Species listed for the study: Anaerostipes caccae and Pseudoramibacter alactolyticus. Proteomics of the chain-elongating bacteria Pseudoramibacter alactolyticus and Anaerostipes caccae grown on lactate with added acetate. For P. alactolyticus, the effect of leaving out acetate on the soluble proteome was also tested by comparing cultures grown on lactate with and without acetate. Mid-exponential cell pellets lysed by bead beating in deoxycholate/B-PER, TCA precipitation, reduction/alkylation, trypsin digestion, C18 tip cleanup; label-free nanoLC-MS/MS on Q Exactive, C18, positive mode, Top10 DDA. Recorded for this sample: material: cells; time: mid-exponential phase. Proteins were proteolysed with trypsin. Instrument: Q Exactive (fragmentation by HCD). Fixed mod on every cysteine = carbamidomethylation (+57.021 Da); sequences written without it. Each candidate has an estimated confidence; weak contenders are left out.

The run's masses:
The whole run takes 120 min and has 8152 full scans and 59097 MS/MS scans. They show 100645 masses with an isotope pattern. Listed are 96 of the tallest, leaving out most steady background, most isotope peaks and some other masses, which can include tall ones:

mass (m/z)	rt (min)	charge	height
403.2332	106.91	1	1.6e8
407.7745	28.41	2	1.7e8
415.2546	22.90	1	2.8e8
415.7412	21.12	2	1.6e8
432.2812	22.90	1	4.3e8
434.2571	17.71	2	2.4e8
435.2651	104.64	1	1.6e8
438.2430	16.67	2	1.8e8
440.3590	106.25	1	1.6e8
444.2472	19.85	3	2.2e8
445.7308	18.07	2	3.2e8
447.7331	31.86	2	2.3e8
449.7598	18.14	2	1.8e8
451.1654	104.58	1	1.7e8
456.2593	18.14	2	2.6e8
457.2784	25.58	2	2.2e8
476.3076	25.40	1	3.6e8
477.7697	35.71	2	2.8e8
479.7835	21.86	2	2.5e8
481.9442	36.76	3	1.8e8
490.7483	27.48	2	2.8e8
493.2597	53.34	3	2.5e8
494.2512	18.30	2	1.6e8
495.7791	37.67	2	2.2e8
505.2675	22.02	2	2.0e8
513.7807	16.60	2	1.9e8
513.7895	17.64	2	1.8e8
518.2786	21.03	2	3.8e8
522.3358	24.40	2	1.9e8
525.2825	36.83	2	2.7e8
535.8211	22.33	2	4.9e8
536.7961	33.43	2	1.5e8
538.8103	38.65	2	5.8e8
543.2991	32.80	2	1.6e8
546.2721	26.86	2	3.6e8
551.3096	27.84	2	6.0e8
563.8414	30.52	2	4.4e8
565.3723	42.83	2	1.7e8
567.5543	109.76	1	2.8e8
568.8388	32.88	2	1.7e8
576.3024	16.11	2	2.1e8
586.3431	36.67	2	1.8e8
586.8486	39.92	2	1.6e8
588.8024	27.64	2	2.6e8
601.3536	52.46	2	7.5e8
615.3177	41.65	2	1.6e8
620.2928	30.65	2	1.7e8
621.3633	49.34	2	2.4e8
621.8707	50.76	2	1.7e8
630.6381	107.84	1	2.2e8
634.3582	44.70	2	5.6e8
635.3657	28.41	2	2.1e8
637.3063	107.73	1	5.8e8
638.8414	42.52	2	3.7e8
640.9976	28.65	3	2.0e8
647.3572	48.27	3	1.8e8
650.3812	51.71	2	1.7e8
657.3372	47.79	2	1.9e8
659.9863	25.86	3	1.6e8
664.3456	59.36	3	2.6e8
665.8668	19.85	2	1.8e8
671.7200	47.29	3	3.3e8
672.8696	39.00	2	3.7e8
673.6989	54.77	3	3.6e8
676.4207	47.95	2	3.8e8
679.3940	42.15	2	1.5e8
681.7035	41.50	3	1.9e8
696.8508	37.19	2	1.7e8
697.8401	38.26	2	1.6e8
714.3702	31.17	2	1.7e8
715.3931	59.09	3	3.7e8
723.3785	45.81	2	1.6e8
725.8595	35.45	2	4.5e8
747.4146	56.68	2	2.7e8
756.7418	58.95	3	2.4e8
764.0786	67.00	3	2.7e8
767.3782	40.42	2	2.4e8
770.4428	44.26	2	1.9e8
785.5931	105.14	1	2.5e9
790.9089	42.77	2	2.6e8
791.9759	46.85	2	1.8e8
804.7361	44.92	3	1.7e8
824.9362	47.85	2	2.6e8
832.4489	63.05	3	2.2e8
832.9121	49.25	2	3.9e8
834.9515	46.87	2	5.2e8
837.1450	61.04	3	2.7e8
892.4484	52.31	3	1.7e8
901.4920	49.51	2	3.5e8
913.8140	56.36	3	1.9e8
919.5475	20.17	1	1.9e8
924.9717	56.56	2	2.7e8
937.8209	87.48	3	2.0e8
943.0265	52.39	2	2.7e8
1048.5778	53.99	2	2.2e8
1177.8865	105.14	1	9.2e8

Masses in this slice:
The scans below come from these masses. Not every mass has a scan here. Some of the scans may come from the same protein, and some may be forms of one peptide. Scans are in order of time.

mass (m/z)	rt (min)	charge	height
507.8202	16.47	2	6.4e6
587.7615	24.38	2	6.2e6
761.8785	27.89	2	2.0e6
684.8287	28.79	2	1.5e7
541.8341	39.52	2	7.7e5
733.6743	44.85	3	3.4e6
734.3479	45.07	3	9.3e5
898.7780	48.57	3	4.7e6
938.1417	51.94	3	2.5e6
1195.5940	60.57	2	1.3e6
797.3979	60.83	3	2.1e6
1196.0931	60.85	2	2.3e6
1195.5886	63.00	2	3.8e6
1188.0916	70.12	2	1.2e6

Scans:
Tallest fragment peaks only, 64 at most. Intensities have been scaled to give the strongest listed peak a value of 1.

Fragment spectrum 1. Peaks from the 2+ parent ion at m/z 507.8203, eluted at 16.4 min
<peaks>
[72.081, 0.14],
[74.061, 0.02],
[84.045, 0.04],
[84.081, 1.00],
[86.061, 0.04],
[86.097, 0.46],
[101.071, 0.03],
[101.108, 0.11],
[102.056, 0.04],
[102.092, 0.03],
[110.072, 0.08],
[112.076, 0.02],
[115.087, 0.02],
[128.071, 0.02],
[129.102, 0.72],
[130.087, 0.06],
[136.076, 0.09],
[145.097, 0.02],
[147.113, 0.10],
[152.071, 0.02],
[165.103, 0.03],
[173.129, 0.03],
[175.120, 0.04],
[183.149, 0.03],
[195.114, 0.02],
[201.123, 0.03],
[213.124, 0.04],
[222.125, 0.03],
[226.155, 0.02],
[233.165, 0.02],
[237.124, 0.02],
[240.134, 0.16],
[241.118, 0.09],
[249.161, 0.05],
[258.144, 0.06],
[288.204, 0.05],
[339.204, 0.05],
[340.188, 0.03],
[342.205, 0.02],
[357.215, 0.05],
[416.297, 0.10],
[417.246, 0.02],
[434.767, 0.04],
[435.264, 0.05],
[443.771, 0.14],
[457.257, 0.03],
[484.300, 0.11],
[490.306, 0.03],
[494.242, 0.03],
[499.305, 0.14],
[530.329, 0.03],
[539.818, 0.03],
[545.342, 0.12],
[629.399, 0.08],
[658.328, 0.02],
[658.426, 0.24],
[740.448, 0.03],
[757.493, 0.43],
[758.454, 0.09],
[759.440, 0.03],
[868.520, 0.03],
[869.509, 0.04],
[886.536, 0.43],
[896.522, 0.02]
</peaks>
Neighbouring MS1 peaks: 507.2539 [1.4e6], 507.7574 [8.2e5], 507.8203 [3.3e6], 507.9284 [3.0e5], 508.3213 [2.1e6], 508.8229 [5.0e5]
Marked peaks: 147.11 y1, 416.30 y3, 545.34 y4, 658.43 y5, 757.49 y6, 886.54 y7, 443.77 y7^2+, 258.14 b2, 357.22 b3, 868.52 b7, 434.77 b7^2+, 129.10 y1-H2O, 130.09 y1-NH3, 869.51 y7-NH3, 240.13 b2-H2O, 241.12 b2-NH3, 339.20 b3-H2O, 340.19 b3-NH3, 101.11 a1, 499.31 precursor-NH3^2+, 342.21 int(EVL), 72.08 Imm-V, 84.05 Imm-E-H2O, 84.08 Imm-K-NH3, 86.10 Imm-L/I, 102.06 Imm-E
Putative peptide: KEVLELRK 99%
From: Small ribosomal subunit protein uS2 (rpsB, B0MDL9, Anaerostipes caccae)

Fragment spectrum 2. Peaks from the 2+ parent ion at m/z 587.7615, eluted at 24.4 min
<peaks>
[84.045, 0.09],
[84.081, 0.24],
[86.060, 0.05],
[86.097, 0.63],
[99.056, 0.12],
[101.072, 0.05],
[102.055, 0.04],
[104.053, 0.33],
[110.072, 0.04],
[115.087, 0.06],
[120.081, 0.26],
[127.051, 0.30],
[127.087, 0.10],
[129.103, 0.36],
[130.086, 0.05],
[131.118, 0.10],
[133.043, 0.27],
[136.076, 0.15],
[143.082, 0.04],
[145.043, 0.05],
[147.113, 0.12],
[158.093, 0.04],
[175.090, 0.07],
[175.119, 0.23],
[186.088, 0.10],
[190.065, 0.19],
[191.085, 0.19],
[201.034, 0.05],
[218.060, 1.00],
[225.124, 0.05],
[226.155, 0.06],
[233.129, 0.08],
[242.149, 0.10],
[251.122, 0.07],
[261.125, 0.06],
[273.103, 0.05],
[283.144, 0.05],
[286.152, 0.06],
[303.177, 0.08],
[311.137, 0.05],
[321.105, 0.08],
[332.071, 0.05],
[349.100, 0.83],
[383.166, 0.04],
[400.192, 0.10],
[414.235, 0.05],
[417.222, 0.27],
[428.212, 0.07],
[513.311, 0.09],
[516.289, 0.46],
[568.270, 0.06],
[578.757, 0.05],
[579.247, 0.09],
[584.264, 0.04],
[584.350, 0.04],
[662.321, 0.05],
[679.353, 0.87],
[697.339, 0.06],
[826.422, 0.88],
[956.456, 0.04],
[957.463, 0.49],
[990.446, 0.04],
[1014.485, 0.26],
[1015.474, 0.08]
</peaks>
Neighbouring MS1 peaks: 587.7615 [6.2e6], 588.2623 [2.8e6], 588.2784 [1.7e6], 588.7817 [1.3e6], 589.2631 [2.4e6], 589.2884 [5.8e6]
Marked peaks: 175.12 y1, 303.18 y2, 417.22 y3, 516.29 y4, 679.35 y5, 826.42 y6, 957.46 y7, 1014.49 y8, 218.06 b2, 349.10 b3, 158.09 y1-NH3, 286.15 y2-NH3, 400.19 y3-NH3, 662.32 y5-NH3, 133.04 a1, 190.07 a2, 321.11 a3, 578.76 precursor-H2O^2+, 579.25 precursor-NH3^2+, 283.14 int(FY-CO), 311.14 int(FY), 84.05 Imm-Q-NH3, 101.07 Imm-Q, 104.05 Imm-M, 120.08 Imm-F, 136.08 Imm-Y
Putative peptide: CGMFYVNQR 99%
From: Small ribosomal subunit protein uS2 (rpsB, B0MDL9, Anaerostipes caccae)

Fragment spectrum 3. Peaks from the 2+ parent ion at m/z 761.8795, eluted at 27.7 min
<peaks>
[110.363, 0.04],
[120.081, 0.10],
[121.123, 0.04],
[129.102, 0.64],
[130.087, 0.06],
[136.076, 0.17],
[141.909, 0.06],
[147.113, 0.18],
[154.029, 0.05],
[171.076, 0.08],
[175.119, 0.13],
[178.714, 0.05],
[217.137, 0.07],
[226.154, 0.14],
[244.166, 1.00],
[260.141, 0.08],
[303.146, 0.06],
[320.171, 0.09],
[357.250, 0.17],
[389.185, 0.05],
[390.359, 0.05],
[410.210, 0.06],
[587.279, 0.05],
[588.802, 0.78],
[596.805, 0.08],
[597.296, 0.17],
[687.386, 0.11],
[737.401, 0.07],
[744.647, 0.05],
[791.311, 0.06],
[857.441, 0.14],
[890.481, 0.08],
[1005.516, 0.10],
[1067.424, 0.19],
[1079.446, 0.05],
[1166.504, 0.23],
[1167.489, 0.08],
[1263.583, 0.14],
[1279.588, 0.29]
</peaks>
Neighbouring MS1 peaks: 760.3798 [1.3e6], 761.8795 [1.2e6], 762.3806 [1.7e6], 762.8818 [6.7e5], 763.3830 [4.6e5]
Marked peaks: 147.11 y1, 244.17 y2, 357.25 y3, 1005.52 y9, 260.14 b2, 389.19 b3, 1067.42 b9, 1166.50 b10, 1279.59 b11, 129.10 y1-H2O, 130.09 y1-NH3, 226.15 y2-H2O, 120.08 Imm-F
Putative peptide: KMEEDGTFEVLPK 99%
From: Small ribosomal subunit protein uS2 (rpsB, B0MDL9, Anaerostipes caccae)

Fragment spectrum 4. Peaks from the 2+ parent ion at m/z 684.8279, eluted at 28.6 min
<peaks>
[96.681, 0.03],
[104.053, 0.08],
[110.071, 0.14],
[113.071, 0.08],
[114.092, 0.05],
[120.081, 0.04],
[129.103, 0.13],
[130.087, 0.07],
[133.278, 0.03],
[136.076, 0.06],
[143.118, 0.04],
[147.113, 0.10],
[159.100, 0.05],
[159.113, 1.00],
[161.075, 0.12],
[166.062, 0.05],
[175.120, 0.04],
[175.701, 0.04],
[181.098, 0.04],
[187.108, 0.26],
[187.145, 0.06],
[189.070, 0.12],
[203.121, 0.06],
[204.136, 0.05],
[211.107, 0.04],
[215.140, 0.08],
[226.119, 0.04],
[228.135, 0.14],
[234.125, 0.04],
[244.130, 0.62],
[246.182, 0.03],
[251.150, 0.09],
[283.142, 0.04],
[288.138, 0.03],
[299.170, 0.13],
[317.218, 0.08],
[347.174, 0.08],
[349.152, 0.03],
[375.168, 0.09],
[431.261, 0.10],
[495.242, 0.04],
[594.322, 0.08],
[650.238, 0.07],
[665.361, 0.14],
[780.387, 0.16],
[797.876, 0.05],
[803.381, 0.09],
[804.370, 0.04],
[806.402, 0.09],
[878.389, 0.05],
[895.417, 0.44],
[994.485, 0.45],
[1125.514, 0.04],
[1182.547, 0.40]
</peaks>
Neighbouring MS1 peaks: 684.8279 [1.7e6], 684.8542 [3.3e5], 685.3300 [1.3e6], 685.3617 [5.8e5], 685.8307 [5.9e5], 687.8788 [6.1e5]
Marked peaks: 147.11 y1, 246.18 y2, 317.22 y3, 431.26 y4, 594.32 y5, 665.36 y6, 780.39 y7, 895.42 y8, 994.49 y9, 1125.51 y10, 1182.55 y11, 187.11 b2, 244.13 b3, 375.17 b4, 129.10 y1-H2O, 130.09 y1-NH3, 878.39 y8-NH3, 226.12 b3-H2O, 159.11 a2, 347.17 a4, 161.08 int(GM-CO), 189.07 int(GM), 288.14 int(VGM), 349.15 int(AYN), 104.05 Imm-M, 136.08 Imm-Y
Putative peptide: SVGMVDDAYNAVK 99%
From: Small ribosomal subunit protein uS2 (rpsB, B0MDL9, Anaerostipes caccae)

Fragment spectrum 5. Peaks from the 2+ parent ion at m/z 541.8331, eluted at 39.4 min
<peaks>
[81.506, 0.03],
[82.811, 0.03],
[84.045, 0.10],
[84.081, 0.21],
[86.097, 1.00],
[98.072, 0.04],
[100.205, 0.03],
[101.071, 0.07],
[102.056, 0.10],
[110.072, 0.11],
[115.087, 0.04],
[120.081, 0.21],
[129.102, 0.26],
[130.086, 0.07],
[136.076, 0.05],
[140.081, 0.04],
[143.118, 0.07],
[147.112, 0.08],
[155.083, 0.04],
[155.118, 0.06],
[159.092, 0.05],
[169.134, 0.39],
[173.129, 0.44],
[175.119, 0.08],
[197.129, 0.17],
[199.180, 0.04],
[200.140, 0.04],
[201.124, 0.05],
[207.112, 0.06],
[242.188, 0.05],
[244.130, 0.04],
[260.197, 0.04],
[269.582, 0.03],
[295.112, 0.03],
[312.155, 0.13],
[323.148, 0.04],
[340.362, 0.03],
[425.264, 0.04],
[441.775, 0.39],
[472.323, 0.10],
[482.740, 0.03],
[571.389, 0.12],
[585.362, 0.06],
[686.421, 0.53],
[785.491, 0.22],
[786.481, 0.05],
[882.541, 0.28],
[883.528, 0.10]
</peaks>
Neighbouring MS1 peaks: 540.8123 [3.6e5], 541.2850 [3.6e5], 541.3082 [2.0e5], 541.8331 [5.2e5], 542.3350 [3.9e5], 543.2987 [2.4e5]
Marked peaks: 175.12 y1, 472.32 y4, 571.39 y5, 686.42 y6, 785.49 y7, 882.54 y8, 441.78 y8^2+, 201.12 b2, 173.13 a2, 169.13 int(PV-CO), 197.13 int(PV), 312.16 int(PVD), 86.10 Imm-L/I
Putative peptide: SIPVDVAIIR 99%
From: CoA transferase (ANACAC_03257, B0MH20, Anaerostipes caccae)

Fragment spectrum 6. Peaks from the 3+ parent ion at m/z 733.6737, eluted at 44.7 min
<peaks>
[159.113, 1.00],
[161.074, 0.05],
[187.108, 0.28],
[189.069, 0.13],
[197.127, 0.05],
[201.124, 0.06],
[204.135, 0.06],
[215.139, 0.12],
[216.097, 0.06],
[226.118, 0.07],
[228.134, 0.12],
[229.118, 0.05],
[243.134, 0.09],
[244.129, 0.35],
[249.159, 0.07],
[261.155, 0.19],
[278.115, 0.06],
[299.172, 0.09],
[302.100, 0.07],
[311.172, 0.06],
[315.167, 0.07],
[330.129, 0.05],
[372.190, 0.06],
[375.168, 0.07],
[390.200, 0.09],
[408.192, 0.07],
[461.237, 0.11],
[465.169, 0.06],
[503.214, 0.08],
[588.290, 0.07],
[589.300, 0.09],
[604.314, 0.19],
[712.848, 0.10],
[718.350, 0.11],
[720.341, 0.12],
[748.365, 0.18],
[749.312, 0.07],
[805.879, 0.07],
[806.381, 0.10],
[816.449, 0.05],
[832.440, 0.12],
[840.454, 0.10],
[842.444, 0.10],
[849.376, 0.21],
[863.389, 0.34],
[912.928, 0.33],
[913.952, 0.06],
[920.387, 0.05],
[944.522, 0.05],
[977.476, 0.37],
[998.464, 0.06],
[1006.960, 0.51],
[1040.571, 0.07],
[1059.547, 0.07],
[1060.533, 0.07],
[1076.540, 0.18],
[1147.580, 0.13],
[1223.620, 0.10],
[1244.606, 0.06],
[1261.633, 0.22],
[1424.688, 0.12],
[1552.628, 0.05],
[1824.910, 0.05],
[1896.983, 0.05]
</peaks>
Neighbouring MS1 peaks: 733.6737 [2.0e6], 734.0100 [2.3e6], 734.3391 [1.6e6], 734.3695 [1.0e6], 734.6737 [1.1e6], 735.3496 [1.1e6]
Compared with scan 4, the neutral mass is about 830.36 Da heavier. Shared peaks include that scan's b2, b3 and b4. Moved by the same mass: scan 4's y1 to 977.48 (y9 here), y2 to 1076.54 (y10 here), y3 to 1147.58 (y11 here), y4 to 1261.63 (y12 here), y5 to 1424.69 (y13 here).
Marked peaks: 204.14 y2, 261.16 y3, 390.20 y4, 461.24 y5, 720.34 y7, 849.38 y8, 977.48 y9, 1076.54 y10, 1147.58 y11, 1261.63 y12, 1424.69 y13, 712.85 y13^2+, 748.37 y14^2+, 805.88 y15^2+, 863.39 y16^2+, 912.93 y17^2+, 1006.96 y19^2+, 187.11 b2, 244.13 b3, 375.17 b4, 372.19 y4-H2O, 1244.61 y12-NH3, 226.12 b3-H2O, 920.39 b9-H2O, 159.11 a2, 161.07 int(GM-CO), 189.07 int(GM), 278.12 int(YN), 302.10 int(DDA), 330.13 int(VDD), 806.38 y15^2+ isotope
Putative peptide: SVGMVDDAYNAVKECVAEGGK 99%
From: Small ribosomal subunit protein uS2 (rpsB, B0MDL9, Anaerostipes caccae)

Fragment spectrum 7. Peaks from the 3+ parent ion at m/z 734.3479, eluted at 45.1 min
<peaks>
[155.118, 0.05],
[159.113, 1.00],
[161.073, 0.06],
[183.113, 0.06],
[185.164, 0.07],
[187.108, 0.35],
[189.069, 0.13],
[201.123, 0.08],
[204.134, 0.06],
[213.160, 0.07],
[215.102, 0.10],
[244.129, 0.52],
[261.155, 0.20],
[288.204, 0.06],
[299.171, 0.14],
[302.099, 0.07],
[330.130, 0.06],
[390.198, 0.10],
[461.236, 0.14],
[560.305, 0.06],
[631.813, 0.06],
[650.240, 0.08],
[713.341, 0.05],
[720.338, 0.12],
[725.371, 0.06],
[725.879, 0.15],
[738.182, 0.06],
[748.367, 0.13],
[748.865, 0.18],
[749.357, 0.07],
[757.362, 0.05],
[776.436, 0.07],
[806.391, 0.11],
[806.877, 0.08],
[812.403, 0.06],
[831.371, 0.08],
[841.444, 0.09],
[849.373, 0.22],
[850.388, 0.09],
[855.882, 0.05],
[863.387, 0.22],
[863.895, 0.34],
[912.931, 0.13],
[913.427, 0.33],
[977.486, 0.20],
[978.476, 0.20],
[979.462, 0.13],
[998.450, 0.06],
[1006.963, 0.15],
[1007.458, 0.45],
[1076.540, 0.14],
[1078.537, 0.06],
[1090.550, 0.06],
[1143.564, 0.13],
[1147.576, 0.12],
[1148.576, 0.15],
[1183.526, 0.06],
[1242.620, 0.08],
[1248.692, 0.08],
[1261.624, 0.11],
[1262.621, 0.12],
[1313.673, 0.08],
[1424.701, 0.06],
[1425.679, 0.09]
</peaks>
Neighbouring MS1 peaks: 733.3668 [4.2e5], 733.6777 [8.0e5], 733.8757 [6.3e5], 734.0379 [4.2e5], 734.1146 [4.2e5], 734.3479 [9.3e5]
Marked peaks: 204.13 y2, 261.16 y3, 390.20 y4, 461.24 y5, 560.31 y6, 720.34 y7, 849.37 y8, 977.49 y9, 1076.54 y10, 1147.58 y11, 1261.62 y12, 1424.70 y13, 748.37 y14^2+, 863.39 y16^2+, 912.93 y17^2+, 1006.96 y19^2+, 187.11 b2, 244.13 b3, 998.45 b19^2+, 831.37 y8-H2O, 159.11 a2, 161.07 int(GM-CO), 189.07 int(GM), 215.10 int(VD), 302.10 int(DDA), 330.13 int(VDD), 748.87 y14^2+ isotope, 863.90 y16^2+ isotope, 913.43 y17^2+ isotope, 1007.46 y19^2+ isotope, 1148.58 y11 isotope, 1262.62 y12 isotope
Putative peptide: SVGMVDDAYNAVKECVAEGGK at M+2 95%
From: Small ribosomal subunit protein uS2 (rpsB, B0MDL9, Anaerostipes caccae)

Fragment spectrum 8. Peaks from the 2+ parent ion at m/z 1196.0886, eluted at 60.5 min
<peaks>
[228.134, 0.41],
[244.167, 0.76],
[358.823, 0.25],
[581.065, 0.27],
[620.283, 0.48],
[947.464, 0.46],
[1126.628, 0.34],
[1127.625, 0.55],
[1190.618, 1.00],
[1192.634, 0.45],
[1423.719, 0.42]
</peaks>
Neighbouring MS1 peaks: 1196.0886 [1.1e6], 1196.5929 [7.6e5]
Marked peaks: 244.17 y2, 1190.62 y10, 228.13 b2
Putative peptide: NLGGIEEMNEIPDM(+15.99)IFIVDPK at M+1 55%; alternatively none of these 45%
From: Small ribosomal subunit protein uS2 (rpsB, B0MDL9, Anaerostipes caccae), if the peptide is right

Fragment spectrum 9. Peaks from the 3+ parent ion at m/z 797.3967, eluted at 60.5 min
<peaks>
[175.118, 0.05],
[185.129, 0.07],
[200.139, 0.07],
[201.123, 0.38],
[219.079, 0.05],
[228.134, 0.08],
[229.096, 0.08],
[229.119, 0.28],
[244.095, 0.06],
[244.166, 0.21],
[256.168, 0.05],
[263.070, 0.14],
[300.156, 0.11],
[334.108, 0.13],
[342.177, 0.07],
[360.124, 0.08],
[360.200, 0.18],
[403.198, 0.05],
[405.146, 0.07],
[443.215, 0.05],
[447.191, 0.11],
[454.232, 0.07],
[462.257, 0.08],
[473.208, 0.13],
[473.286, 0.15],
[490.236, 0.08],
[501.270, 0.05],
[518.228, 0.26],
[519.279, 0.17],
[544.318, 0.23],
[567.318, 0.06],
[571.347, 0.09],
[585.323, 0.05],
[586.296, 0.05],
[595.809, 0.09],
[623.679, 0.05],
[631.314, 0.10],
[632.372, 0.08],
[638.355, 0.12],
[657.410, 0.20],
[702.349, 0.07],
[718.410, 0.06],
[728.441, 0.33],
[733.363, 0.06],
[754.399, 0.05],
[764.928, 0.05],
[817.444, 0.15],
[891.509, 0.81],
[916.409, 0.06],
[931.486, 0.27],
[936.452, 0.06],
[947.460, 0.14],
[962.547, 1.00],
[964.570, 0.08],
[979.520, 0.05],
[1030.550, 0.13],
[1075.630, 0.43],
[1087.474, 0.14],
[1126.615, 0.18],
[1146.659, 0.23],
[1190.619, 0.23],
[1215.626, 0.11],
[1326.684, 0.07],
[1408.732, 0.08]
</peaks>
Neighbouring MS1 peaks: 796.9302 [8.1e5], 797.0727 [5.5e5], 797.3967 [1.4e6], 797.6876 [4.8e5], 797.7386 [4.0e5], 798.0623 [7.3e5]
Marked peaks: 244.17 y2, 571.35 y5, 718.41 y6, 1190.62 y10, 595.81 y10^2+, 228.13 b2, 342.18 b4, 1087.47 b10, 1126.62 y10-CH4SO, 200.14 a2
Putative peptide: NLGGIEEMNEIPDM(+15.99)IFIVDPK 90%
From: Small ribosomal subunit protein uS2 (rpsB, B0MDL9, Anaerostipes caccae)
Likely also present: ALDM(+15.99)ALAYALAIGGAR [z=2] - 175.12 y1, 185.13 b2, 300.16 b3, 360.20 y4, 447.19 b4, 473.29 y5, 518.23 b5, 544.32 y6, 631.31 b6, 702.35 b7, 728.44 y8, 891.51 y9, 936.45 b9, 962.55 y10, 1075.63 y11, 1146.66 y12, 1408.73 y14

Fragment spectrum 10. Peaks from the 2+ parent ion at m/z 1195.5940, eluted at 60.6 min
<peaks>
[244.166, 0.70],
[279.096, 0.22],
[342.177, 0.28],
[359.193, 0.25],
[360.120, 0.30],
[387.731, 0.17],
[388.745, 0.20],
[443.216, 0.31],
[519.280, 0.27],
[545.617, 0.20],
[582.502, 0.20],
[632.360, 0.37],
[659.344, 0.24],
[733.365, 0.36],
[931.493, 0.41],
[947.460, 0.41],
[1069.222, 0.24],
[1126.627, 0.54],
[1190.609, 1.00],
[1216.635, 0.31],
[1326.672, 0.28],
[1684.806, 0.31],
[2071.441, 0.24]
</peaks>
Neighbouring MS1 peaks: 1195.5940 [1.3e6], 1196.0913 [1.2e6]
The same neutral mass as scan 9, in a different charge state and at about the same time. The peaks in common include scan 9's b4, y2 and y10.
Marked peaks: 244.17 y2, 359.19 y3, 1190.61 y10, 342.18 b4, 360.12 int(PDM(+15.99))
Putative peptide: NLGGIEEMNEIPDM(+15.99)IFIVDPK 60%; alternatively none of these 40%
From: Small ribosomal subunit protein uS2 (rpsB, B0MDL9, Anaerostipes caccae), if the peptide is right

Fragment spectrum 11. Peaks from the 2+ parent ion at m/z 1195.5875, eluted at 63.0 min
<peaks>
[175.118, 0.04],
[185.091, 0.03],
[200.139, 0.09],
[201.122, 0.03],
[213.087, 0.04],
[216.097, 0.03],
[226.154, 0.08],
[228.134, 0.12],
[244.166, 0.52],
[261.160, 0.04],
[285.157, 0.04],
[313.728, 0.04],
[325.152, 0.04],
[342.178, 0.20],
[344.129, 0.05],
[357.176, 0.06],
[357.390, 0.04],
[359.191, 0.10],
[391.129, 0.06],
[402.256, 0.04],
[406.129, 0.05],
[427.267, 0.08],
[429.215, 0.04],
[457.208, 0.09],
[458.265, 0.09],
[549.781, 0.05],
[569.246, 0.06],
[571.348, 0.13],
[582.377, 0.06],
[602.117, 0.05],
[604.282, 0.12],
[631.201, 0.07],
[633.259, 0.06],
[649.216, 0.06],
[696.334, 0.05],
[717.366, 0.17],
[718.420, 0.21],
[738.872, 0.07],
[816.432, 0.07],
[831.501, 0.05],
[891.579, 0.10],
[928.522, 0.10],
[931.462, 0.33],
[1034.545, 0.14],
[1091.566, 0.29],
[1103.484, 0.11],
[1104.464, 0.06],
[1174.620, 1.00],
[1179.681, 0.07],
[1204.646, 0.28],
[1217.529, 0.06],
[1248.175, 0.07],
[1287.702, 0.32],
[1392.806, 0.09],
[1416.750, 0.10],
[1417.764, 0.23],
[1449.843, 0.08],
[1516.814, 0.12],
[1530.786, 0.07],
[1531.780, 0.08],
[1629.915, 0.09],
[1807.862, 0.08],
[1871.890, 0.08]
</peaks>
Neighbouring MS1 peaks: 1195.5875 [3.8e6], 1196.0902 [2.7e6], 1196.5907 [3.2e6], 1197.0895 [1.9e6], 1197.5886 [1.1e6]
The same neutral mass as scan 9, at another charge, but 2 min later. A modification may sit on another residue here, which would move the fragments between the two sites. Shared peaks include that scan's b2, b4, y2, y5 and y6.
Marked peaks: 244.17 y2, 359.19 y3, 458.27 y4, 571.35 y5, 718.42 y6, 831.50 y7, 1174.62 y10, 1287.70 y11, 1416.75 y12, 1530.79 y13, 228.13 b2, 285.16 b3, 342.18 b4, 1103.48 b10, 226.15 y2-H2O, 325.15 b4-NH3, 200.14 a2, 185.09 int(PD-CO), 213.09 int(PD), 261.16 int(IF), 344.13 int(PDM), 357.18 int(NEI), 391.13 int(EM(+15.99)N), 406.13 int(EEM(+15.99)), 604.28 int(PDMIF), 717.37 int(PDMIFI), 1531.78 y13 isotope
Putative peptide: NLGGIEEM(+15.99)NEIPDMIFIVDPK 99%
From: Small ribosomal subunit protein uS2 (rpsB, B0MDL9, Anaerostipes caccae)

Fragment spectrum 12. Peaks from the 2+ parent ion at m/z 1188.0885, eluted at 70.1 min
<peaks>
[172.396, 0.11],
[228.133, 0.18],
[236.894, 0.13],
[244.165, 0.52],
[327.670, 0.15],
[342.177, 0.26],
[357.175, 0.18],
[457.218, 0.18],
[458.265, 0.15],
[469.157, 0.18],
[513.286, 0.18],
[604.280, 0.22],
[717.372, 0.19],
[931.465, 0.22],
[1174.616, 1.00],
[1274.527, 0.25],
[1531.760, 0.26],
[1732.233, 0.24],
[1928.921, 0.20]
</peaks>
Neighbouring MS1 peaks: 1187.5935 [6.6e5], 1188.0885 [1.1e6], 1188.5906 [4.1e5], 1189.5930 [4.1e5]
Marked peaks: 244.17 y2, 458.27 y4, 1174.62 y10, 228.13 b2, 342.18 b4, 357.18 int(NEI), 604.28 int(PDMIF)
Putative peptide: NLGGIEEMNEIPDMIFIVDPK at M+1 55%; alternatively NLGGIEEMN(+0.98)EIPDMIFIVDPK 30%
From: Small ribosomal subunit protein uS2 (rpsB, B0MDL9, Anaerostipes caccae)

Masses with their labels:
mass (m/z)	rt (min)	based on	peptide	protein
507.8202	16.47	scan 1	KEVLELRK	rpsB
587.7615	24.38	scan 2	CGMFYVNQR	rpsB
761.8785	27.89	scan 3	KMEEDGTFEVLPK	rpsB
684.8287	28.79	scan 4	SVGMVDDAYNAVK	rpsB
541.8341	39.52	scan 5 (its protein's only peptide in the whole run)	SIPVDVAIIR	CoA transferase (B0MH20) (rests on one peptide)
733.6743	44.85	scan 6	SVGMVDDAYNAVKECVAEGGK	rpsB
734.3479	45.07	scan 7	SVGMVDDAYNAVKECVAEGGK at M+2	rpsB
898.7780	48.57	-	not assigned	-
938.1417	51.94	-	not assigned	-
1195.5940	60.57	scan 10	NLGGIEEMNEIPDM(+15.99)IFIVDPK (uncertain)	rpsB, if the peptide is right
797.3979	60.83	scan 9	NLGGIEEMNEIPDM(+15.99)IFIVDPK	rpsB
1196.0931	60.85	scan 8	NLGGIEEMNEIPDM(+15.99)IFIVDPK at M+1 (uncertain)	rpsB, if the peptide is right
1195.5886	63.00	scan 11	NLGGIEEM(+15.99)NEIPDMIFIVDPK	rpsB
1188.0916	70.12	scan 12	NLGGIEEMNEIPDMIFIVDPK at M+1 (uncertain)	rpsB

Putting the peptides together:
- Scans 1, 2, 3, 4, 6, 7, 9, 11 and 12: 6 peptides of Small ribosomal subunit protein uS2 (rpsB, B0MDL9, Anaerostipes caccae). These scans cover residues 41-61, 82-90, 114-134 and 142-162 of its 237 residues. Scans 8 and 10 may belong here too.